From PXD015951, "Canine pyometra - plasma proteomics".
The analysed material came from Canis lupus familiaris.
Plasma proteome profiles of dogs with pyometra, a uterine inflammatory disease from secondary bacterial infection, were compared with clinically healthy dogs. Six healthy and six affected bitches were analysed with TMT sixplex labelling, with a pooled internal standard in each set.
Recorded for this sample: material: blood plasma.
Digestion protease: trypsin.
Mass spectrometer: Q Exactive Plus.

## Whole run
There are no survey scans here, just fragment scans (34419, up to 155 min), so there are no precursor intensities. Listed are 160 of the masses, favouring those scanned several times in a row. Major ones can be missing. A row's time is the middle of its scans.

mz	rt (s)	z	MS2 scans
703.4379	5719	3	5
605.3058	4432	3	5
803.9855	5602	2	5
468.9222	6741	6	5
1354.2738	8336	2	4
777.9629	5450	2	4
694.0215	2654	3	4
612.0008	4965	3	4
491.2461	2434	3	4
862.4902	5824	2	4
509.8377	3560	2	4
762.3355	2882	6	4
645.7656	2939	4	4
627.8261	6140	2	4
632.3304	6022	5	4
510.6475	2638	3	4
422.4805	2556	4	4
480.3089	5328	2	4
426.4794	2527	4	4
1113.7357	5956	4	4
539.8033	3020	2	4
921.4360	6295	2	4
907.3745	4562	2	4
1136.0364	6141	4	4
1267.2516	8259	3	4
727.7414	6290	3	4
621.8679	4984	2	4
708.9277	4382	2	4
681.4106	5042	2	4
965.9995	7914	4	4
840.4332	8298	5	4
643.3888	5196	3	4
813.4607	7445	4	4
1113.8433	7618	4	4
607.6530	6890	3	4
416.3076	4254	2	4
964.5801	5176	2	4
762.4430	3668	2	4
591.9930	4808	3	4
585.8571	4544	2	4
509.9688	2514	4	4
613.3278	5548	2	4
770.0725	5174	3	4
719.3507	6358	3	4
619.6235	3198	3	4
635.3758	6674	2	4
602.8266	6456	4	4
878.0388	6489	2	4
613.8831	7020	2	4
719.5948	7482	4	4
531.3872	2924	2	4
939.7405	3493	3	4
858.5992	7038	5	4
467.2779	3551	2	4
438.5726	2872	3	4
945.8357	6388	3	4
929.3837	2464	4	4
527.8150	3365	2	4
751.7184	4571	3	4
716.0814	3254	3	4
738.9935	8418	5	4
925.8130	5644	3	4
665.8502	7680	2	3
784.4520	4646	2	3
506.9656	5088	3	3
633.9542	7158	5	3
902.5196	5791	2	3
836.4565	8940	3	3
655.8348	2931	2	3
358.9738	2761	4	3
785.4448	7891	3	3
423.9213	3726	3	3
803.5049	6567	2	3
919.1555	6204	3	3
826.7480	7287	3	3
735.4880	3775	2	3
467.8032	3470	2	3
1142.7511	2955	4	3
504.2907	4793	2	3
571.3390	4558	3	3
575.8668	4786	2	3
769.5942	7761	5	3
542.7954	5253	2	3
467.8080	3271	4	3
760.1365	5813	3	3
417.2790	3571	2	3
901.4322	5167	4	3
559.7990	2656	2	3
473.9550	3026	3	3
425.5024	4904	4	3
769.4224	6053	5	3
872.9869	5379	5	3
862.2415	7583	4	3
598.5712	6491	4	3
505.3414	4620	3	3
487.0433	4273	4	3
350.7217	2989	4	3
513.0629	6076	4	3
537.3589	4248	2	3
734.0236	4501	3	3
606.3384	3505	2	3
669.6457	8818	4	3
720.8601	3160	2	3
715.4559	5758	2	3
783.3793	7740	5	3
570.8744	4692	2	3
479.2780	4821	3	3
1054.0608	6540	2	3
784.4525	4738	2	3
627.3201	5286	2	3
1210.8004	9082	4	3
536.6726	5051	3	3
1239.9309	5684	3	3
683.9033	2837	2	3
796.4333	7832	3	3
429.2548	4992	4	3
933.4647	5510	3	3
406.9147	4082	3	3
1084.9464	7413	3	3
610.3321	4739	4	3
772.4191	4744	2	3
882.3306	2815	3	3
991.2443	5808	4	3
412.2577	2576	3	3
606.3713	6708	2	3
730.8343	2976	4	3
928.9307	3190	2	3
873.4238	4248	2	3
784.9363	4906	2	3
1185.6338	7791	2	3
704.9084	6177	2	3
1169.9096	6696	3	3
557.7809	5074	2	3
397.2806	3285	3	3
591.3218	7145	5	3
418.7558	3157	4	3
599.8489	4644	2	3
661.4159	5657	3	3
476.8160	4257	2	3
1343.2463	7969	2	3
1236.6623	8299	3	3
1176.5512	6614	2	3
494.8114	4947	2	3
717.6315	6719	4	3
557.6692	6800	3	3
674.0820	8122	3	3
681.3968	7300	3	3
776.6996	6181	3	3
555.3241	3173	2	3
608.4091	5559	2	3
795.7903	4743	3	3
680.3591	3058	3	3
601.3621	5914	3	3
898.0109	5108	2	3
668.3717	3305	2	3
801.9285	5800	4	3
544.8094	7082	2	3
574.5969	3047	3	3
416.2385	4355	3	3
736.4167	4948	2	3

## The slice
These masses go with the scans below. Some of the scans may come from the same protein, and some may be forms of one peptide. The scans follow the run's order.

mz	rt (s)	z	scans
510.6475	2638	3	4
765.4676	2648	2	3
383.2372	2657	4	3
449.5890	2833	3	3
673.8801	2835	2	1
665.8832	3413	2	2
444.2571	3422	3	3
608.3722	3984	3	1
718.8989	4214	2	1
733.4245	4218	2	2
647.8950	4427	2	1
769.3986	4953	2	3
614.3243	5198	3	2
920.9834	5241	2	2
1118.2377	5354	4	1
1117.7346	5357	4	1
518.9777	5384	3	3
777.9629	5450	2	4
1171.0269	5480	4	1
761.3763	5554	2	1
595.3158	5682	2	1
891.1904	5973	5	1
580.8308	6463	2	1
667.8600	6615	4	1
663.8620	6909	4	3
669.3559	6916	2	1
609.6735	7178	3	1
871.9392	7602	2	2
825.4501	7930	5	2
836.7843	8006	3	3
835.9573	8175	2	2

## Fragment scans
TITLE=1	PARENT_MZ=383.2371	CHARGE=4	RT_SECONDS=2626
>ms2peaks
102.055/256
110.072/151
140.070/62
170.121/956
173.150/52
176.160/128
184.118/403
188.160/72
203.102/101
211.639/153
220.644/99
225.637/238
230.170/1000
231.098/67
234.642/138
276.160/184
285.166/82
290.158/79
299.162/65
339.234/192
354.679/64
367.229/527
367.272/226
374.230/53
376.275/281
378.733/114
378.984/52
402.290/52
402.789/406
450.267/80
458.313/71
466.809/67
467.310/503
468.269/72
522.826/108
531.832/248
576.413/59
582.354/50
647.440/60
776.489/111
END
Likeliest peptide: [TMT6plex]-HTEEAK[TMT6plex]K[TMT6plex]
Est. probability: 99%
From: Alpha 1 antitrypsin (SERPINA1, A1ILJ0)
Assignments:
- 102.055: immonium E
- 110.072: immonium H
- 184.118: b1^2
- 203.102: internal-TE-CO
- 225.637: b2-H2O^2
- 230.170: whole tag
- 231.098: internal-TE
- 234.642: b2^2
- 290.158: b3-H2O^2
- 299.162: b3^2
- 339.234: a1
- 354.679: b4-H2O^2
- 367.229: b1
- 367.272: y2^2
- 376.275: y1
- 378.733: precursor-H2O^4
- 378.984: precursor-NH3^4
- 402.789: y3^2
- 450.267: b2-H2O
- 467.310: y4^2
- 522.826: y5-H2O^2
- 531.832: y5^2
- 582.354: y6^2

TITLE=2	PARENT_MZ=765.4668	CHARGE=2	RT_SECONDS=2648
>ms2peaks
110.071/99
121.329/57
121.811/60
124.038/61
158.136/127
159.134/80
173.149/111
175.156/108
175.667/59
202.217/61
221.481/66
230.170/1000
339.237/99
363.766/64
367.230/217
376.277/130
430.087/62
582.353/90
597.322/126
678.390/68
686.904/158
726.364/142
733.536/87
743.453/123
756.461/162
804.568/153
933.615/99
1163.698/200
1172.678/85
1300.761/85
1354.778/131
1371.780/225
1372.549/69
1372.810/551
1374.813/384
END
The same neutral mass as scan 1, at another charge and at about the same time. The peaks in common include scan 1's b1, y1 and y6^2.
Likeliest peptide: [TMT6plex]-HTEEAK[TMT6plex]K[TMT6plex]
Est. probability: 98%
From: Alpha 1 antitrypsin (SERPINA1, A1ILJ0)
Assignments:
- 110.071: immonium H
- 230.170: whole tag
- 339.237: a1
- 367.230: b1
- 376.277: y1
- 582.353: y6^2
- 597.322: b3
- 726.364: b4
- 733.536: y2
- 756.461: precursor-H2O^2
- 804.568: y3
- 933.615: y4
- 1163.698: y6

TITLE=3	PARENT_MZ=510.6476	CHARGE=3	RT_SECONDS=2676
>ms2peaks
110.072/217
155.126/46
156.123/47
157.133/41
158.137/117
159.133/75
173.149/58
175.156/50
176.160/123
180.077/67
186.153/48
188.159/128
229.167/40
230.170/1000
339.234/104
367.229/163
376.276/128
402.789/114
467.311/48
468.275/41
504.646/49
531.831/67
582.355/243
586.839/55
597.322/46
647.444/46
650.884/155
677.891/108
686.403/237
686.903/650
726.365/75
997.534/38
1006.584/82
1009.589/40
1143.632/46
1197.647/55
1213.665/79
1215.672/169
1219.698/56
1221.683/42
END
Same neutral mass as scan 1, in a different charge state. Recurring here: scan 1's b1, y1, y3^2, y4^2, y5^2 and y6^2.
Likeliest peptide: [TMT6plex]-HTEEAK[TMT6plex]K[TMT6plex]
Est. probability: 99%
From: Alpha 1 antitrypsin (SERPINA1, A1ILJ0)
Assignments:
- 110.072: immonium H
- 230.170: whole tag
- 339.234: a1
- 367.229: b1
- 376.276: y1
- 402.789: y3^2
- 467.311: y4^2
- 468.275: b2
- 504.646: precursor-H2O^3
- 531.831: y5^2
- 582.355: y6^2
- 597.322: b3
- 726.365: b4

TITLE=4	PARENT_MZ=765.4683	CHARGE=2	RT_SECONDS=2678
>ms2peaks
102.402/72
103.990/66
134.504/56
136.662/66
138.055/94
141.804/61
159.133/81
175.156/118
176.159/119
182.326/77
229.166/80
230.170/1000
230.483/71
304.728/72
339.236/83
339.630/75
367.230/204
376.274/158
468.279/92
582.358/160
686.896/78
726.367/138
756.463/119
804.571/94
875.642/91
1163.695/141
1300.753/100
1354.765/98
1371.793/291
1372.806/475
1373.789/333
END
The same neutral mass as scan 3, at another charge and at about the same time. Recurring here: that scan's b1, b2, b4, y1 and y6^2.
Likeliest peptide: [TMT6plex]-HTEEAK[TMT6plex]K[TMT6plex]
Est. probability: 80%
From: Alpha 1 antitrypsin (SERPINA1, A1ILJ0), if the peptide is right
Assignments:
- 230.170: whole tag
- 339.236: a1
- 367.230: b1
- 376.274: y1
- 468.279: b2
- 582.358: y6^2
- 726.367: b4
- 756.463: precursor-H2O^2
- 804.571: y3
- 1163.695: y6

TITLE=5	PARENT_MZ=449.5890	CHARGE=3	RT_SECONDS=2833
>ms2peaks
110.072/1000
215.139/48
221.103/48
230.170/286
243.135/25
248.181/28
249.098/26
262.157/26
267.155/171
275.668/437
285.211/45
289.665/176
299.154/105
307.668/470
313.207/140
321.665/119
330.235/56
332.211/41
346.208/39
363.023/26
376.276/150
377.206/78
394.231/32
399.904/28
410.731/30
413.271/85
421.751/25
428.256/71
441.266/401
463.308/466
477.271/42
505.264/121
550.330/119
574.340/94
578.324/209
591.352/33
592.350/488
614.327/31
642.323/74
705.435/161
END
Likeliest peptide: [TMT6plex]-M[Oxidation]QHLESK[TMT6plex]
Est. probability: 99%
From: Alpha 1 antitrypsin (SERPINA1, A1ILJ0)
Assignments:
- 110.072: immonium H
- 215.139: internal-LE-CO
- 230.170: whole tag
- 243.135: internal-LE
- 321.665: b3^2
- 376.276: y1
- 377.206: b1
- 421.751: y5^2
- 428.256: precursor-CH4SO^3
- 441.266: b2-CH4SO
- 463.308: y2
- 477.271: a2
- 505.264: b2
- 574.340: y3-H2O
- 578.324: b3-CH4SO
- 592.350: y3
- 614.327: a3
- 642.323: b3
- 705.435: y4

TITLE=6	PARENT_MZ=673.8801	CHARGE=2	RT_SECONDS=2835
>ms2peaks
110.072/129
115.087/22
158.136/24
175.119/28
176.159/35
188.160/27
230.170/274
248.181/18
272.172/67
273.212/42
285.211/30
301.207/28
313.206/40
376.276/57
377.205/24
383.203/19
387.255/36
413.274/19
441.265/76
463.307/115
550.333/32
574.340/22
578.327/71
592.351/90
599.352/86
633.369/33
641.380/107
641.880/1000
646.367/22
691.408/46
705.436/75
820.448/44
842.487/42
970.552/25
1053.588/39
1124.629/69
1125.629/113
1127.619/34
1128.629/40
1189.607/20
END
The same neutral mass as scan 5, at another charge and at about the same time. Recurring here: scan 5's b1, y1, y2, y3 and y4.
Likeliest peptide: [TMT6plex]-M[Oxidation]QHLESK[TMT6plex]
Est. probability: 99%
From: Alpha 1 antitrypsin (SERPINA1, A1ILJ0)
Assignments:
- 110.072: immonium H
- 230.170: whole tag
- 376.276: y1
- 377.205: b1
- 441.265: b2-CH4SO
- 463.307: y2
- 574.340: y3-H2O
- 578.327: b3-CH4SO
- 592.351: y3
- 641.880: precursor-CH4SO^2
- 691.408: b4-CH4SO
- 705.436: y4
- 820.448: b5-CH4SO
- 842.487: y5
- 970.552: y6

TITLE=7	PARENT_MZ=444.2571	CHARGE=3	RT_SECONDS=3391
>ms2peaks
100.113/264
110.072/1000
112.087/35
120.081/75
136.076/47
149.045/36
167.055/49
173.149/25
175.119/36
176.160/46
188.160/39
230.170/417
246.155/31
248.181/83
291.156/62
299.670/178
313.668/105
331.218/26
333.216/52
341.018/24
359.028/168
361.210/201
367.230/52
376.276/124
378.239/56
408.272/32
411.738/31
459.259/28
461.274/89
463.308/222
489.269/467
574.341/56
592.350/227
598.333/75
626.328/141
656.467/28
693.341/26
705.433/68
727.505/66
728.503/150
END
Against scan 5, the neutral mass is about 16.00 Da lighter. The peaks in common include scan 5's y1, y2, y3 and y4. Shifted by that mass, divided by the ion's charge: that scan's b1 to 361.210, b2 to 489.269, b3 to 626.328, b3^2 to 313.668.
Likeliest peptide: [TMT6plex]-MQHLESK[TMT6plex]
Est. probability: 99%
From: Alpha 1 antitrypsin (SERPINA1, A1ILJ0)
Assignments:
- 110.072: immonium H
- 230.170: whole tag
- 313.668: b3^2
- 333.216: a1
- 361.210: b1
- 376.276: y1
- 461.274: a2
- 463.308: y2
- 489.269: b2
- 574.341: y3-H2O
- 592.350: y3
- 598.333: a3
- 626.328: b3
- 705.433: y4

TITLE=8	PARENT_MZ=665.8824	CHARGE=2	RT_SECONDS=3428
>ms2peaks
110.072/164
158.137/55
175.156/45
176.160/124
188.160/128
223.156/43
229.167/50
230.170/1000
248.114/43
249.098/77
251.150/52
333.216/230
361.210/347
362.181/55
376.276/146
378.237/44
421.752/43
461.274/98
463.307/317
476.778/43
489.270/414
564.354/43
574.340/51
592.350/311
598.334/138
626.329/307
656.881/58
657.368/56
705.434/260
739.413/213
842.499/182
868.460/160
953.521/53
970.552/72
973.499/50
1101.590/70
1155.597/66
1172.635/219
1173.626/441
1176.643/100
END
Same neutral mass as scan 7, in a different charge state. The peaks in common include that scan's b1, b2, b3, y1, y2, y3 and y4.
Likeliest peptide: [TMT6plex]-MQHLESK[TMT6plex]
Est. probability: 99%
From: Alpha 1 antitrypsin (SERPINA1, A1ILJ0)
Assignments:
- 110.072: immonium H
- 223.156: internal-HL-CO
- 230.170: whole tag
- 251.150: internal-HL
- 333.216: a1
- 361.210: b1
- 376.276: y1
- 421.752: y5^2
- 461.274: a2
- 463.307: y2
- 476.778: y6-H2O^2
- 489.270: b2
- 574.340: y3-H2O
- 592.350: y3
- 598.334: a3
- 626.329: b3
- 656.881: precursor-H2O^2
- 657.368: precursor-NH3^2
- 705.434: y4
- 739.413: b4
- 842.499: y5
- 868.460: b5
- 953.521: y6-NH3
- 970.552: y6

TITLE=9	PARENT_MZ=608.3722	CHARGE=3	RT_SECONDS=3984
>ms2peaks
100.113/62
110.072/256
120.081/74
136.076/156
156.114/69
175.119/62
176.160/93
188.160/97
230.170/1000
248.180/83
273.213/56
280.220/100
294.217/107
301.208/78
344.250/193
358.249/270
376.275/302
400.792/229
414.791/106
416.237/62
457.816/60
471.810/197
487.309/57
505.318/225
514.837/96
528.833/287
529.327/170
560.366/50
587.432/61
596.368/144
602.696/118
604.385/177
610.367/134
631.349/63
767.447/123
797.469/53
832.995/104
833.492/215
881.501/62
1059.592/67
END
Likeliest peptide: [TMT6plex]-K[TMT6plex]QINNYVEK[TMT6plex]
Est. probability: 99%
From: Alpha 1 antitrypsin (SERPINA1, A1ILJ0)
Assignments:
- 136.076: immonium Y
- 230.170: whole tag
- 294.217: b1^2
- 358.249: b2^2
- 376.275: y1
- 414.791: b3^2
- 471.810: b4^2
- 487.309: y2-H2O
- 505.318: y2
- 528.833: b5^2
- 587.432: b1
- 602.696: precursor-NH3^3
- 604.385: y3
- 610.367: b6^2
- 767.447: y4
- 881.501: y5

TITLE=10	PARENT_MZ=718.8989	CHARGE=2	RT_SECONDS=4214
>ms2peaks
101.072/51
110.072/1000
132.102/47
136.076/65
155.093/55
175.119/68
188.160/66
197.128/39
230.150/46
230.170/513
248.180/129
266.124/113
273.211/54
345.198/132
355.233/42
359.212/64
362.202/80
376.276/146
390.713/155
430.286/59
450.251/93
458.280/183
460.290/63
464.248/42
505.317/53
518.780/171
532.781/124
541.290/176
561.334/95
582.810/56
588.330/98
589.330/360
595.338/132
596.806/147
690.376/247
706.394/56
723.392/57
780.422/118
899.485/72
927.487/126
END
Likeliest peptide: [TMT6plex]-EVHQGFHQLL
Est. probability: 99%
From: Alpha 1 antitrypsin (SERPINA1, A1ILJ0)
Assignments:
- 101.072: immonium Q
- 110.072: immonium H
- 132.102: y1
- 230.170: whole tag
- 266.124: internal-HQ
- 355.233: y3-H2O
- 359.212: b1
- 390.713: b5^2
- 430.286: a2
- 458.280: b2
- 464.248: b6^2
- 532.781: b7^2
- 595.338: b3
- 596.806: b8^2
- 723.392: b4
- 780.422: b5
- 927.487: b6

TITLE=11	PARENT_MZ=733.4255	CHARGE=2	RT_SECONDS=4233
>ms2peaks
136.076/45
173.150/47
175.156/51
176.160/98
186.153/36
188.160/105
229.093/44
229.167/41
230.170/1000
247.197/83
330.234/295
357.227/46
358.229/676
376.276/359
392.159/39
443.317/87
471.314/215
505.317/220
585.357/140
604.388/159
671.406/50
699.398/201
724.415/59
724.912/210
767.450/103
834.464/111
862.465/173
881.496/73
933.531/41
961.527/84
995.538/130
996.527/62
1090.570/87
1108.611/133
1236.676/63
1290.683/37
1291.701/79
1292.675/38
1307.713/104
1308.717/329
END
Compared with scan 9, the neutral mass is about 357.26 Da lighter. The peaks in common include that scan's y1, y2, y3, y4 and y5.
Likeliest peptide: [TMT6plex]-QINNYVEK[TMT6plex]
Est. probability: 99%
From: Alpha 1 antitrypsin (SERPINA1, A1ILJ0)
Assignments:
- 136.076: immonium Y
- 229.093: internal-NN
- 230.170: whole tag
- 330.234: a1
- 358.229: b1
- 376.276: y1
- 392.159: internal-NNY
- 443.317: a2
- 471.314: b2
- 505.317: y2
- 585.357: b3
- 604.388: y3
- 671.406: a4
- 699.398: b4
- 724.415: precursor-H2O^2
- 724.912: precursor-NH3^2
- 767.450: y4
- 834.464: a5
- 862.465: b5
- 881.496: y5
- 933.531: a6
- 961.527: b6
- 995.538: y6
- 1090.570: b7
- 1108.611: y7

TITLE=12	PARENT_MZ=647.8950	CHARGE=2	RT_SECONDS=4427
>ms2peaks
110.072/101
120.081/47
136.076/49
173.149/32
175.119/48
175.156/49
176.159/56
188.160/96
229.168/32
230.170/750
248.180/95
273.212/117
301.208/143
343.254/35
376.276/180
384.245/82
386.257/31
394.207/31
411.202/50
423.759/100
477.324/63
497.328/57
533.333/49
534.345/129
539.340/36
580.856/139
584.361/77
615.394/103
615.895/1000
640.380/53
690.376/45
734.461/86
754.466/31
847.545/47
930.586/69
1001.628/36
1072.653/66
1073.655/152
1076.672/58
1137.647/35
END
Likeliest peptide: [TMT6plex]-AM[Oxidation]LSLGTK[TMT6plex]
Est. probability: 99%
From: Alpha 1 antitrypsin (SERPINA1, A1ILJ0)
Assignments:
- 230.170: whole tag
- 273.212: a1
- 301.208: b1
- 376.276: y1
- 384.245: b2-CH4SO
- 477.324: y2
- 497.328: b3-CH4SO
- 533.333: a3
- 534.345: y3
- 584.361: b4-CH4SO
- 615.895: precursor-CH4SO^2
- 734.461: y5
- 754.466: b6-CH4SO
- 847.545: y6
- 930.586: y7-CH4SO

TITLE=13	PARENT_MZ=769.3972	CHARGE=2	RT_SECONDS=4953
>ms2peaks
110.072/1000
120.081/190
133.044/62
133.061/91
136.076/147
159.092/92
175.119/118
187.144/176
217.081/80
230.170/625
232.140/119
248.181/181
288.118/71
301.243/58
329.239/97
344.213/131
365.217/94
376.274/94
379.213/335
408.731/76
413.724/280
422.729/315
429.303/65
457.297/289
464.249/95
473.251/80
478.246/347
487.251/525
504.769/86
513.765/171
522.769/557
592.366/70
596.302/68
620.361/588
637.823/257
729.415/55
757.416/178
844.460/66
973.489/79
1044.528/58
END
Likeliest peptide: [TMT6plex]-NLYHSEAFTIN
Est. probability: 99%
From: Alpha 1 antitrypsin (SERPINA1, A1ILJ0)
Assignments:
- 110.072: immonium H
- 120.081: immonium F
- 133.061: y1
- 136.076: immonium Y
- 217.081: internal-SE
- 230.170: whole tag
- 288.118: internal-SEA
- 344.213: b1
- 413.724: b5-H2O^2
- 422.729: b5^2
- 429.303: a2
- 457.297: b2
- 478.246: b6-H2O^2
- 487.251: b6^2
- 513.765: b7-H2O^2
- 522.769: b7^2
- 592.366: a3
- 596.302: b8^2
- 620.361: b3
- 637.823: b9-H2O^2
- 757.416: b4
- 973.489: b6
- 1044.528: b7

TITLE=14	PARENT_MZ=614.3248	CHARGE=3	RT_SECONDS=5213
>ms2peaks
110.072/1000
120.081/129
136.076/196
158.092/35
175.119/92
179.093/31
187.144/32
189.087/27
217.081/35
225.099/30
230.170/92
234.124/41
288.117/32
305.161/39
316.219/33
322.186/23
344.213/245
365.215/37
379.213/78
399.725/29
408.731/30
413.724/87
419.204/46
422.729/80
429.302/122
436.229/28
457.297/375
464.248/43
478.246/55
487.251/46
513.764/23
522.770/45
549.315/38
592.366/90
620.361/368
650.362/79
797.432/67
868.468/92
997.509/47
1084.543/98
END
Against scan 13, this peptide measures about 303.17 Da heavier. Shared peaks include scan 13's b1, b2, b3, b5^2, b6^2 and b7^2. Moved by the same mass: that scan's y1 to 436.229 (y3 here).
Likeliest peptide: [TMT6plex]-NLYHSEAFTINFR
Est. probability: 99%
From: Alpha 1 antitrypsin (SERPINA1, A1ILJ0)
Assignments:
- 110.072: immonium H
- 120.081: immonium F
- 136.076: immonium Y
- 158.092: y1-NH3
- 175.119: y1
- 189.087: internal-SE-CO
- 217.081: internal-SE
- 225.099: internal-HS
- 230.170: whole tag
- 288.117: internal-SEA
- 305.161: y2-NH3
- 316.219: a1
- 322.186: y2
- 344.213: b1
- 379.213: b4^2
- 413.724: b5-H2O^2
- 419.204: y3-NH3
- 422.729: b5^2
- 429.302: a2
- 436.229: y3
- 457.297: b2
- 478.246: b6-H2O^2
- 487.251: b6^2
- 513.764: b7-H2O^2
- 522.770: b7^2
- 549.315: y4
- 592.366: a3
- 620.361: b3
- 650.362: y5
- 797.432: y6
- 868.468: y7
- 997.509: y8
- 1084.543: y9

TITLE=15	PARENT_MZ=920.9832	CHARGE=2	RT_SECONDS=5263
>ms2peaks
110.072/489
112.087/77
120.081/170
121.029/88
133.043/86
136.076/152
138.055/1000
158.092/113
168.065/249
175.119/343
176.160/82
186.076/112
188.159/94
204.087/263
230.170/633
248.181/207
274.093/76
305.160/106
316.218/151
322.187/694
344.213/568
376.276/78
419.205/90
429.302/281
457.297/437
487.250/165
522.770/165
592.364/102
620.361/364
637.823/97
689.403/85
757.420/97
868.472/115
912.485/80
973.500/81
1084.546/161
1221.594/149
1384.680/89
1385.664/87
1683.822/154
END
Same neutral mass as scan 14, at another charge. Shared peaks include that scan's b2, b3, b6^2, b7^2, y1, y2, y7 and y9.
Likeliest peptide: [TMT6plex]-NLYHSEAFTINFR
Est. probability: 99%
From: Alpha 1 antitrypsin (SERPINA1, A1ILJ0)
Assignments:
- 110.072: immonium H
- 112.087: immonium R-NH3
- 120.081: immonium F
- 136.076: immonium Y
- 158.092: y1-NH3
- 175.119: y1
- 230.170: whole tag
- 305.160: y2-NH3
- 316.218: a1
- 322.187: y2
- 344.213: b1
- 419.205: y3-NH3
- 429.302: a2
- 457.297: b2
- 487.250: b6^2
- 522.770: b7^2
- 592.364: a3
- 620.361: b3
- 637.823: b9-H2O^2
- 757.420: b4
- 868.472: y7
- 973.500: b6
- 1084.546: y9
- 1221.594: y10

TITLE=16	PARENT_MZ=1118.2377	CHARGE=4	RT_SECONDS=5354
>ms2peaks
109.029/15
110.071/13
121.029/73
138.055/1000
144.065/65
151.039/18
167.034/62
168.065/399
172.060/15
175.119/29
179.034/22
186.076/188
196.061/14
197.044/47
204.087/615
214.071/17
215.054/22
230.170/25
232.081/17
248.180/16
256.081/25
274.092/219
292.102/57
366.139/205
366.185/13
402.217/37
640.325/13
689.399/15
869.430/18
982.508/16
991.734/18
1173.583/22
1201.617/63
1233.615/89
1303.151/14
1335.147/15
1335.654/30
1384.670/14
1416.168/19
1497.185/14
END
Likeliest peptide: [TMT6plex]-GDTHTQIM[Oxidation]QGLGFN[Glycan:HexNAc4Hex5NeuAc2]LTER with an M+2 precursor
Est. probability: 90%
From: Alpha 1 antitrypsin (SERPINA1, A1ILJ0)
Assignments:
- 110.071: immonium H
- 138.055: HexNAc fragment
- 144.065: HexNAc fragment
- 168.065: HexNAc-2H2O
- 175.119: y1
- 186.076: HexNAc-H2O
- 204.087: HexNAc
- 230.170: whole tag
- 274.092: NeuAc-H2O
- 292.102: NeuAc
- 366.139: HexHexNAc
- 402.217: b2
- 640.325: b4
- 869.430: b6
- 982.508: b7
- 1233.615: Y1^2
- 1335.147: Y2^2
- 1335.654: Y2^2+i
- 1416.168: Y3^2
- 1497.185: Y4^2

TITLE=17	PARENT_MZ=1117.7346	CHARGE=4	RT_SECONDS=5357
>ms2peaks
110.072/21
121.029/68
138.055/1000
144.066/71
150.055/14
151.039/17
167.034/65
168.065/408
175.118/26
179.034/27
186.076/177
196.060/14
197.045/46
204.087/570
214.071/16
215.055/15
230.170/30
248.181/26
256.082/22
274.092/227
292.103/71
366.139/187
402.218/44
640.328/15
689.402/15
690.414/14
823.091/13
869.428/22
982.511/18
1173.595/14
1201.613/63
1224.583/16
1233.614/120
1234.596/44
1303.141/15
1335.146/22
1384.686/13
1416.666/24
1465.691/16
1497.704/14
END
Likeliest peptide: [TMT6plex]-GDTHTQIM[Oxidation]QGLGFN[Glycan:HexNAc4Hex5NeuAc2]LTER
Est. probability: 90%
From: Alpha 1 antitrypsin (SERPINA1, A1ILJ0)
Assignments:
- 110.072: immonium H
- 138.055: HexNAc fragment
- 144.066: HexNAc fragment
- 168.065: HexNAc-2H2O
- 175.118: y1
- 186.076: HexNAc-H2O
- 204.087: HexNAc
- 230.170: whole tag
- 274.092: NeuAc-H2O
- 292.103: NeuAc
- 366.139: HexHexNAc
- 402.218: b2
- 640.328: b4
- 869.428: b6
- 982.511: b7
- 1233.614: Y1^2
- 1335.146: Y2^2

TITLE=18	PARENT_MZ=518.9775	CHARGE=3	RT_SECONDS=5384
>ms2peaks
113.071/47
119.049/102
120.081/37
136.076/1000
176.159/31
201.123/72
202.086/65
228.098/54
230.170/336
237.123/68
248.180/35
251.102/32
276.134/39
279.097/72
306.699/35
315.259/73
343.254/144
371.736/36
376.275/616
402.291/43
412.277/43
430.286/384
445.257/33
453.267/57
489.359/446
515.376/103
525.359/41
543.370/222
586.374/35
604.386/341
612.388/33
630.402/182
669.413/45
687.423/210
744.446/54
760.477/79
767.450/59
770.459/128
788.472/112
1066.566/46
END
Likeliest peptide: [TMT6plex]-LSISGTYDLK[TMT6plex]
Est. probability: 99%
From: Alpha 1 antitrypsin (SERPINA1, A1ILJ0)
Assignments:
- 136.076: immonium Y
- 201.123: internal-SI
- 230.170: whole tag
- 251.102: internal-YD-CO
- 279.097: internal-YD
- 315.259: a1
- 343.254: b1
- 376.275: y1
- 402.291: a2
- 412.277: b2-H2O
- 430.286: b2
- 489.359: y2
- 515.376: a3
- 525.359: b3-H2O
- 543.370: b3
- 586.374: y3-H2O
- 604.386: y3
- 612.388: b4-H2O
- 630.402: b4
- 669.413: b5-H2O
- 687.423: b5
- 760.477: a6
- 767.450: y4
- 770.459: b6-H2O
- 788.472: b6
- 1066.566: b8

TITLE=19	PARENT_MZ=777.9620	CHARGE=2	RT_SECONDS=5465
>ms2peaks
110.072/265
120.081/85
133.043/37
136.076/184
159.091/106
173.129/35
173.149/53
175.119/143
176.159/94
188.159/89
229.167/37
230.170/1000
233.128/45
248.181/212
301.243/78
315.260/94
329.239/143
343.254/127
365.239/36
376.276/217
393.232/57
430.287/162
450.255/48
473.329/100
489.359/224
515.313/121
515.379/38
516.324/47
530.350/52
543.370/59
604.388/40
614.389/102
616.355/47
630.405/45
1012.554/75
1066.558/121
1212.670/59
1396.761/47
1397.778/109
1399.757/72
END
Same neutral mass as scan 18, at another charge. Shared peaks include scan 18's b1, b2, b3, b4, b8, y1, y2 and y3.
Likeliest peptide: [TMT6plex]-LSISGTYDLK[TMT6plex]
Est. probability: 99%
From: Alpha 1 antitrypsin (SERPINA1, A1ILJ0)
Assignments:
- 136.076: immonium Y
- 230.170: whole tag
- 315.260: a1
- 343.254: b1
- 376.276: y1
- 430.287: b2
- 489.359: y2
- 515.379: a3
- 543.370: b3
- 604.388: y3
- 630.405: b4
- 1012.554: y7
- 1066.558: b8
- 1212.670: y9

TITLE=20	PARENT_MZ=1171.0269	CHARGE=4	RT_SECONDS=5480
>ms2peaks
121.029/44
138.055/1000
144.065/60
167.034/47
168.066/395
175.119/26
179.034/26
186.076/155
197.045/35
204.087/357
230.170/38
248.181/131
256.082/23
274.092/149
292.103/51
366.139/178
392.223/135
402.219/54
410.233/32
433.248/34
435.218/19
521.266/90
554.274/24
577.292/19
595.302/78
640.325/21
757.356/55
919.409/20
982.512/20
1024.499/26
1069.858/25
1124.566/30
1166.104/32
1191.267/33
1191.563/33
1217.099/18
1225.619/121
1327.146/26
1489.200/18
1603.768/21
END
Likeliest peptide: [TMT6plex]-GDTHTQIMQGLGFNLTER with an N-glycan of about 2434 Da, composition not settled
Est. probability: 90%
From: Alpha 1 antitrypsin (SERPINA1, A1ILJ0)
Assignments:
- 138.055: HexNAc fragment
- 144.065: HexNAc fragment
- 168.066: HexNAc-2H2O
- 175.119: y1
- 186.076: HexNAc-H2O
- 204.087: HexNAc
- 230.170: whole tag
- 274.092: NeuAc-H2O
- 292.103: NeuAc
- 366.139: HexHexNAc
- 402.219: b2
- 435.218: b6^2
- 640.325: b4
- 982.512: b7
- 1225.619: Y1^2
- 1327.146: Y2^2
- 1489.200: Y4^2

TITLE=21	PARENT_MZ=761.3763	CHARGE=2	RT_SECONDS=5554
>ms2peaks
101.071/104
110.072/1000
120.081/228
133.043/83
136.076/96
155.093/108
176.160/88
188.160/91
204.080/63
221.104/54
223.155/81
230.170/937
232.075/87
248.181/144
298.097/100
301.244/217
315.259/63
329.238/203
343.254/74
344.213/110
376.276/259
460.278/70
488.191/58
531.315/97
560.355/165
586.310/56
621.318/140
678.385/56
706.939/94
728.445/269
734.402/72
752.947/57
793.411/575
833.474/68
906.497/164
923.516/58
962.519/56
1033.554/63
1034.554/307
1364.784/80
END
Likeliest peptide: [TMT6plex]-LGMFDIQHC[Carbamidomethyl]AT
Est. probability: 99%
From: Alpha 1 antitrypsin (SERPINA1, A1ILJ0)
Assignments:
- 101.071: immonium Q
- 110.072: immonium H
- 120.081: immonium F
- 133.043: immonium C(cam)
- 230.170: whole tag
- 315.259: a1
- 343.254: b1
- 488.191: y4
- 531.315: b3
- 586.310: b8^2
- 678.385: b4
- 793.411: b5
- 906.497: b6
- 1034.554: b7

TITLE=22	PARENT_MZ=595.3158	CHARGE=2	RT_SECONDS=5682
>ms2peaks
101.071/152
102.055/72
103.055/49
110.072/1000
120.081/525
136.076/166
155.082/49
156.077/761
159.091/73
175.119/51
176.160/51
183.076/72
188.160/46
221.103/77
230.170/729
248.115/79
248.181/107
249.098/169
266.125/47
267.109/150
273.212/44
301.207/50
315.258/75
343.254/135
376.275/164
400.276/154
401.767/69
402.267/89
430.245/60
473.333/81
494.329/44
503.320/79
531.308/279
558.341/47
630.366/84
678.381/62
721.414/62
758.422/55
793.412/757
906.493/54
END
Against scan 21, this peptide measures about 332.12 Da lighter. Recurring here: scan 21's b1, b4, b5 and b6.
Likeliest peptide: [TMT6plex]-LGMFDIQH
Est. probability: 99%
From: Alpha 1 antitrypsin (SERPINA1, A1ILJ0)
Assignments:
- 101.071: immonium Q
- 110.072: immonium H
- 120.081: immonium F
- 156.077: y1
- 230.170: whole tag
- 248.115: y4-NH3^2
- 266.125: y2-H2O
- 267.109: y2-NH3
- 315.258: a1
- 343.254: b1
- 400.276: b2
- 503.320: a3
- 678.381: b4
- 793.412: b5
- 906.493: b6

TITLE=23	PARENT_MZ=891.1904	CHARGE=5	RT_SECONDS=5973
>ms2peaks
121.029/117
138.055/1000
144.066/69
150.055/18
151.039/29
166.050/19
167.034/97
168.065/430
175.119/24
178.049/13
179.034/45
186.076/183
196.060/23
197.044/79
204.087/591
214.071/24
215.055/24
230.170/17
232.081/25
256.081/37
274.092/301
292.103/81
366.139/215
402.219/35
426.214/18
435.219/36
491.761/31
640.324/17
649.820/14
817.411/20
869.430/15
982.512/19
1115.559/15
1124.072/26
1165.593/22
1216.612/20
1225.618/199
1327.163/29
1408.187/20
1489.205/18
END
Likeliest peptide: [TMT6plex]-GDTHTQIMQGLGFNLTER carrying about 2205 Da of N-glycan of unsettled composition
Est. probability: 90%
From: Alpha 1 antitrypsin (SERPINA1, A1ILJ0)
Assignments:
- 138.055: HexNAc fragment
- 144.066: HexNAc fragment
- 168.065: HexNAc-2H2O
- 175.119: y1
- 186.076: HexNAc-H2O
- 204.087: HexNAc
- 230.170: whole tag
- 274.092: NeuAc-H2O
- 292.103: NeuAc
- 366.139: HexHexNAc
- 402.219: b2
- 426.214: b6-H2O^2
- 435.219: b6^2
- 491.761: b7^2
- 640.324: b4
- 649.820: b10^2
- 817.411: Y1^3
- 869.430: b6
- 982.512: b7
- 1124.072: Y0^2
- 1225.618: Y1^2
- 1327.163: Y2^2
- 1408.187: Y3^2
- 1489.205: Y4^2

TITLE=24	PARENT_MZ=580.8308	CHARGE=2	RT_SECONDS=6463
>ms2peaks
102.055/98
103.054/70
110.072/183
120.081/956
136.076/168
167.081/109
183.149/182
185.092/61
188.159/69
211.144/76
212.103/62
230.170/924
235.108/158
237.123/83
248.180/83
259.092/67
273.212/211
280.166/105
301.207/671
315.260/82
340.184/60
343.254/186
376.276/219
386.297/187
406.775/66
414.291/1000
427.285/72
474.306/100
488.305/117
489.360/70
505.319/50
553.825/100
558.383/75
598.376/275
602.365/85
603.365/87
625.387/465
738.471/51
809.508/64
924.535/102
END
Likeliest peptide: [TMT6plex]-IAPNLADFA
Est. probability: 99%
From: Alpha 1 antitrypsin (SERPINA1, A1ILJ0)
Assignments:
- 120.081: immonium F
- 212.103: internal-PN
- 230.170: whole tag
- 237.123: y2
- 315.260: a1
- 343.254: b1
- 386.297: a2
- 414.291: b2
- 625.387: b4
- 738.471: b5
- 809.508: b6
- 924.535: b7

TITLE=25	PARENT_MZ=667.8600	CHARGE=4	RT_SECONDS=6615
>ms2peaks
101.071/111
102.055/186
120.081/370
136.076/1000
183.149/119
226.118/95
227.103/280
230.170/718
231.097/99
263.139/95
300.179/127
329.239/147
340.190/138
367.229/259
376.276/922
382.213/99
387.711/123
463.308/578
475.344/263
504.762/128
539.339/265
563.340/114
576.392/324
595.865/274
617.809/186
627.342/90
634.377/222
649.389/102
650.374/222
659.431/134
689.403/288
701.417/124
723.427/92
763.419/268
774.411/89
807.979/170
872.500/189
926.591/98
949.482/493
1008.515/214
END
Likeliest peptide: [TMT6plex]-VFSAEADLSGITEEGPLM[Oxidation]LSK[TMT6plex]
Est. probability: 90%
From: Alpha 1 antitrypsin (SERPINA1, A1ILJ0)
Assignments:
- 102.055: immonium E
- 120.081: immonium F
- 230.170: whole tag
- 329.239: b1
- 376.276: y1
- 463.308: y2
- 563.340: b3
- 576.392: y3
- 634.377: b4
- 659.431: y4-CH4SO
- 723.427: y4
- 763.419: b5
- 926.591: y7-CH4SO
- 949.482: b7

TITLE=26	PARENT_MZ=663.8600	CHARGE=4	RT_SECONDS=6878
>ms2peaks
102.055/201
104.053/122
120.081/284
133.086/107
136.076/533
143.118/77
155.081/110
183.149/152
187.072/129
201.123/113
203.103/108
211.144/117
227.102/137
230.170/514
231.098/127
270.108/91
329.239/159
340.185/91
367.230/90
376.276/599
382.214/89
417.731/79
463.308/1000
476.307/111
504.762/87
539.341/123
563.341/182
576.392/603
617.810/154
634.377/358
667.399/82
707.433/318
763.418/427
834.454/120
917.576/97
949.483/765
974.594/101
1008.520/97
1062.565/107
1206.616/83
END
Relative to scan 25, this peptide measures about 16.00 Da lighter. Recurring here: that scan's b1, b3, b4, b5, b7, y1, y2 and y3. Shifted by that mass: that scan's y4 to 707.433.
Likeliest peptide: [TMT6plex]-VFSAEADLSGITEEGPLMLSK[TMT6plex]
Est. probability: 99%
From: Alpha 1 antitrypsin (SERPINA1, A1ILJ0)
Assignments:
- 102.055: immonium E
- 104.053: immonium M
- 120.081: immonium F
- 155.081: internal-GP
- 183.149: internal-PL-CO
- 187.072: internal-AD
- 201.123: internal-LS
- 203.103: internal-TE-CO
- 211.144: internal-PL
- 230.170: whole tag
- 231.098: internal-TE
- 329.239: b1
- 376.276: y1
- 463.308: y2
- 476.307: b2
- 563.341: b3
- 576.392: y3
- 634.377: b4
- 707.433: y4
- 763.418: b5
- 834.454: b6
- 917.576: y6
- 949.483: b7
- 974.594: y7
- 1062.565: b8
- 1206.616: b10

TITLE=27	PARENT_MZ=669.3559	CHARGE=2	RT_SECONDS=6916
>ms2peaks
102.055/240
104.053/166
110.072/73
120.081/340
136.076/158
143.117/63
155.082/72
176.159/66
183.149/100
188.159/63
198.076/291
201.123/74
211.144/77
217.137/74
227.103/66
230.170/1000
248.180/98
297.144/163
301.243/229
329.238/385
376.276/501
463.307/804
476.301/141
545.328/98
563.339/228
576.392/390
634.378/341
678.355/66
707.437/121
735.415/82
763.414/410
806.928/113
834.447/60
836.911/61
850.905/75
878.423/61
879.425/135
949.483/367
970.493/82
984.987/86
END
Against scan 26, this peptide measures about 1314.71 Da lighter. Shared peaks include that scan's b1, b2, b3, b4, b5, b6 and b7.
Likeliest peptide: [TMT6plex]-VFSAEADLSGI
Est. probability: 90%
From: Alpha 1 antitrypsin (SERPINA1, A1ILJ0)
Assignments:
- 102.055: immonium E
- 120.081: immonium F
- 230.170: whole tag
- 301.243: a1
- 329.238: b1
- 476.301: b2
- 545.328: b3-H2O
- 563.339: b3
- 634.378: b4
- 763.414: b5
- 834.447: b6
- 949.483: b7

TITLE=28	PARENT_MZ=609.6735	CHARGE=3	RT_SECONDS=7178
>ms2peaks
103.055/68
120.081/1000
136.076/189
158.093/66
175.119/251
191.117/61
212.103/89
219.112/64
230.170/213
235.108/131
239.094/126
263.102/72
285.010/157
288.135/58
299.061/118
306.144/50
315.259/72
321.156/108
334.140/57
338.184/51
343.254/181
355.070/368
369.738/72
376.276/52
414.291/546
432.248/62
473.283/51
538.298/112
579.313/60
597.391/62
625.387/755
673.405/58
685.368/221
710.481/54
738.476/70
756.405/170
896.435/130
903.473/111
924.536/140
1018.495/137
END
Relative to scan 24, the neutral mass is about 666.35 Da heavier. Recurring here: that scan's b1, b2, b4, b5 and b7. Moved by the same mass: scan 24's y2 to 903.473 (y7 here).
Likeliest peptide: [TMT6plex]-IAPNLADFAFSLYR
Est. probability: 99%
From: Alpha 1 antitrypsin (SERPINA1, A1ILJ0)
Assignments:
- 120.081: immonium F
- 136.076: immonium Y
- 158.093: y1-NH3
- 175.119: y1
- 191.117: internal-FA-CO
- 212.103: internal-PN
- 219.112: internal-FA
- 230.170: whole tag
- 235.108: internal-FS
- 263.102: internal-DF
- 288.135: internal-AFS-H2O
- 306.144: internal-AFS
- 315.259: a1
- 321.156: y2-NH3
- 334.140: internal-ADF
- 338.184: y2
- 343.254: b1
- 414.291: b2
- 538.298: y4
- 597.391: a4
- 625.387: b4
- 685.368: y5
- 710.481: a5
- 738.476: b5
- 756.405: y6
- 903.473: y7
- 924.536: b7
- 1018.495: y8

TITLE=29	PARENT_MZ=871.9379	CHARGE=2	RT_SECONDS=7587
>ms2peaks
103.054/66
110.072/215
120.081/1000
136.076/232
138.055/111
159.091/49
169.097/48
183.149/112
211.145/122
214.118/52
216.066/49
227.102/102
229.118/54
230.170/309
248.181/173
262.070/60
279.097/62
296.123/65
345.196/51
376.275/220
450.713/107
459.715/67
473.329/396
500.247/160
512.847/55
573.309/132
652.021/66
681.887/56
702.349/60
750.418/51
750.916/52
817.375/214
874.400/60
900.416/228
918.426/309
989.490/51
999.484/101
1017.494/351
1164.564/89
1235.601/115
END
Likeliest peptide: [TMT6plex]-DLDEDTVFALVNY
Est. probability: 99%
From: Alpha 1 antitrypsin (SERPINA1, A1ILJ0)
Assignments:
- 120.081: immonium F
- 136.076: immonium Y
- 214.118: internal-VN
- 229.118: internal-LD
- 230.170: whole tag
- 279.097: y2-NH3
- 296.123: y2
- 345.196: b1
- 573.309: b3
- 702.349: b4
- 817.375: b5
- 900.416: b6-H2O
- 918.426: b6
- 999.484: b7-H2O
- 1017.494: b7
- 1164.564: b8
- 1235.601: b9

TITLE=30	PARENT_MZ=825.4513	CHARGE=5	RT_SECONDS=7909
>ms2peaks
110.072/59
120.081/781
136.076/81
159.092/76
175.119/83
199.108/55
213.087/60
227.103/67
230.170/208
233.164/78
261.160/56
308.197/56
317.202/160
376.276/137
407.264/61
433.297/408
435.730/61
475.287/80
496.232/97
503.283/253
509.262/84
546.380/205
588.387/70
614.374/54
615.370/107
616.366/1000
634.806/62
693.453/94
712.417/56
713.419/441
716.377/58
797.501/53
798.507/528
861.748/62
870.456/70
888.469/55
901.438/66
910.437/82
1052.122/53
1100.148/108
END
Likeliest peptide: [TMT6plex]-GTEAAGATFLEAIPM[Oxidation]SMPPSVDFNK[TMT6plex]PFLIIIVDR with an M+1 precursor
Est. probability: 15%
Other candidates: [TMT6plex]-GTEAAGATFLEAIPMSM[Oxidation]PPSVDFNK[TMT6plex]PFLIIIVDR with an M+1 precursor (prob. 15%)
From: Alpha 1 antitrypsin (SERPINA1, A1ILJ0), if the peptide is right
Assignments for the first candidate:
- 120.081: immonium F
- 175.119: y1
- 230.170: whole tag
- 308.197: y5^2
- 716.377: b6
- 870.456: b8-H2O
- 888.469: b8
- 1100.148: y17^2

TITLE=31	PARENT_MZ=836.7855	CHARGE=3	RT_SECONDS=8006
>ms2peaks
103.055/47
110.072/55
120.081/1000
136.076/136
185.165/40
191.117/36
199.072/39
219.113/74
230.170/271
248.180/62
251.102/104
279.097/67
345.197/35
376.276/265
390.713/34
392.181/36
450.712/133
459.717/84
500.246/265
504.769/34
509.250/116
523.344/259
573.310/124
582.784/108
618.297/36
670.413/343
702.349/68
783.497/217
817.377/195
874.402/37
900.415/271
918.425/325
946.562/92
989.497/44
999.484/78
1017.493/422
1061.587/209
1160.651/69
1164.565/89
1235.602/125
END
Against scan 29, the neutral mass is about 765.47 Da heavier. Shared peaks include scan 29's b1, b3, b4, b5, b6, b7, b8 and b9. Moved by the same mass: scan 29's y2 to 1061.587 (y6 here).
Likeliest peptide: [TMT6plex]-DLDEDTVFALVN[Deamidated]YIFFK[TMT6plex]
Est. probability: 99%
From: Alpha 1 antitrypsin (SERPINA1, A1ILJ0)
Assignments:
- 120.081: immonium F
- 136.076: immonium Y
- 191.117: internal-FA-CO
- 219.113: internal-FA
- 230.170: whole tag
- 251.102: internal-N[Deamidated]Y-CO
- 279.097: internal-N[Deamidated]Y
- 345.197: b1
- 376.276: y1
- 392.181: internal-N[Deamidated]YI
- 523.344: y2
- 573.310: b3
- 670.413: y3
- 702.349: b4
- 783.497: y4
- 817.377: b5
- 900.415: b6-H2O
- 918.425: b6
- 946.562: y5
- 989.497: a7
- 999.484: b7-H2O
- 1017.493: b7
- 1061.587: y6
- 1160.651: y7
- 1164.565: b8
- 1235.602: b9

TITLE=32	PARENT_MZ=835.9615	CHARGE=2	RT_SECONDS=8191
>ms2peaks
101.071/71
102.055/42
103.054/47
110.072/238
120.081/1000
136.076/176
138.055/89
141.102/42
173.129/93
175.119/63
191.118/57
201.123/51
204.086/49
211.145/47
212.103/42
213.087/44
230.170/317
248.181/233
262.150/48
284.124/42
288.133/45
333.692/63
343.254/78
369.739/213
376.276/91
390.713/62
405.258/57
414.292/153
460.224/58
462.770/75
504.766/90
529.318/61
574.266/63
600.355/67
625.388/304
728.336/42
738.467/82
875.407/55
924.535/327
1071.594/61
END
Relative to scan 28, this peptide measures about 156.09 Da lighter. Recurring here: that scan's b1, b2, b4, b5 and b7.
Likeliest peptide: [TMT6plex]-IAPNLADFAFSLY
Est. probability: 90%
From: Alpha 1 antitrypsin (SERPINA1, A1ILJ0)
Assignments:
- 120.081: immonium F
- 136.076: immonium Y
- 173.129: internal-SL-CO
- 201.123: internal-SL
- 212.103: internal-PN
- 230.170: whole tag
- 343.254: b1
- 414.292: b2
- 625.388: b4
- 738.467: b5
- 924.535: b7
- 1071.594: b8

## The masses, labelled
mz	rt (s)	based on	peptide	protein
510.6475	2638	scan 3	[TMT6plex]-HTEEAK[TMT6plex]K[TMT6plex]	SERPINA1
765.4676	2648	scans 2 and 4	[TMT6plex]-HTEEAK[TMT6plex]K[TMT6plex]	SERPINA1
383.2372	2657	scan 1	[TMT6plex]-HTEEAK[TMT6plex]K[TMT6plex]	SERPINA1
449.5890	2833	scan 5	[TMT6plex]-M[Oxidation]QHLESK[TMT6plex]	SERPINA1
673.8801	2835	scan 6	[TMT6plex]-M[Oxidation]QHLESK[TMT6plex]	SERPINA1
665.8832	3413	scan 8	[TMT6plex]-MQHLESK[TMT6plex]	SERPINA1
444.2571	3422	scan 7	[TMT6plex]-MQHLESK[TMT6plex]	SERPINA1
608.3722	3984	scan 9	[TMT6plex]-K[TMT6plex]QINNYVEK[TMT6plex]	SERPINA1
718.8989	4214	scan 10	[TMT6plex]-EVHQGFHQLL	SERPINA1
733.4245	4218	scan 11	[TMT6plex]-QINNYVEK[TMT6plex]	SERPINA1
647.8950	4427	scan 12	[TMT6plex]-AM[Oxidation]LSLGTK[TMT6plex]	SERPINA1
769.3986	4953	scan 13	[TMT6plex]-NLYHSEAFTIN	SERPINA1
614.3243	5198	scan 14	[TMT6plex]-NLYHSEAFTINFR	SERPINA1
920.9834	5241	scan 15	[TMT6plex]-NLYHSEAFTINFR	SERPINA1
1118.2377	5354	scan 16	[TMT6plex]-GDTHTQIM[Oxidation]QGLGFN[Glycan:HexNAc4Hex5NeuAc2]LTER with an M+2 precursor	SERPINA1
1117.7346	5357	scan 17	[TMT6plex]-GDTHTQIM[Oxidation]QGLGFN[Glycan:HexNAc4Hex5NeuAc2]LTER	SERPINA1
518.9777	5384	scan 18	[TMT6plex]-LSISGTYDLK[TMT6plex]	SERPINA1
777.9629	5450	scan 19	[TMT6plex]-LSISGTYDLK[TMT6plex]	SERPINA1
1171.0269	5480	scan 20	[TMT6plex]-GDTHTQIMQGLGFNLTER, glycosylated (about 2434 Da of glycan, composition uncertain)	SERPINA1
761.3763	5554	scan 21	[TMT6plex]-LGMFDIQHC[Carbamidomethyl]AT	SERPINA1
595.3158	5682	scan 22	[TMT6plex]-LGMFDIQH	SERPINA1
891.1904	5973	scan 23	[TMT6plex]-GDTHTQIMQGLGFNLTER plus an N-glycan near 2205 Da; its composition is open	SERPINA1
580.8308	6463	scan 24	[TMT6plex]-IAPNLADFA	SERPINA1
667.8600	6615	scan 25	[TMT6plex]-VFSAEADLSGITEEGPLM[Oxidation]LSK[TMT6plex]	SERPINA1
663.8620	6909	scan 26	[TMT6plex]-VFSAEADLSGITEEGPLMLSK[TMT6plex]	SERPINA1
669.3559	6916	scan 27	[TMT6plex]-VFSAEADLSGI	SERPINA1
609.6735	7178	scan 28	[TMT6plex]-IAPNLADFAFSLYR	SERPINA1
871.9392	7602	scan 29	[TMT6plex]-DLDEDTVFALVNY	SERPINA1
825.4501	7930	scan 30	[TMT6plex]-GTEAAGATFLEAIPM[Oxidation]SMPPSVDFNK[TMT6plex]PFLIIIVDR with an M+1 precursor (only a guess)	SERPINA1, if the peptide is right
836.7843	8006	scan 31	[TMT6plex]-DLDEDTVFALVN[Deamidated]YIFFK[TMT6plex]	SERPINA1
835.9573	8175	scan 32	[TMT6plex]-IAPNLADFAFSLY	SERPINA1

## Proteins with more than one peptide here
- Scans 1, 2, 3, 5, 6, 7, 8, 9, 10, 11, 12, 13, 14, 15, 16, 17, 18, 19, 20, 21, 22, 23, 24, 25, 26, 27, 28, 29, 31 and 32: 19 peptides of Alpha 1 antitrypsin (SERPINA1, A1ILJ0). These scans cover residues 47-60, 83-108, 112-121, 157-184, 196-212, 245-255, 281-287, 312-321 and 332-352 of its 415 residues. Scans 4 and 30 may belong here too.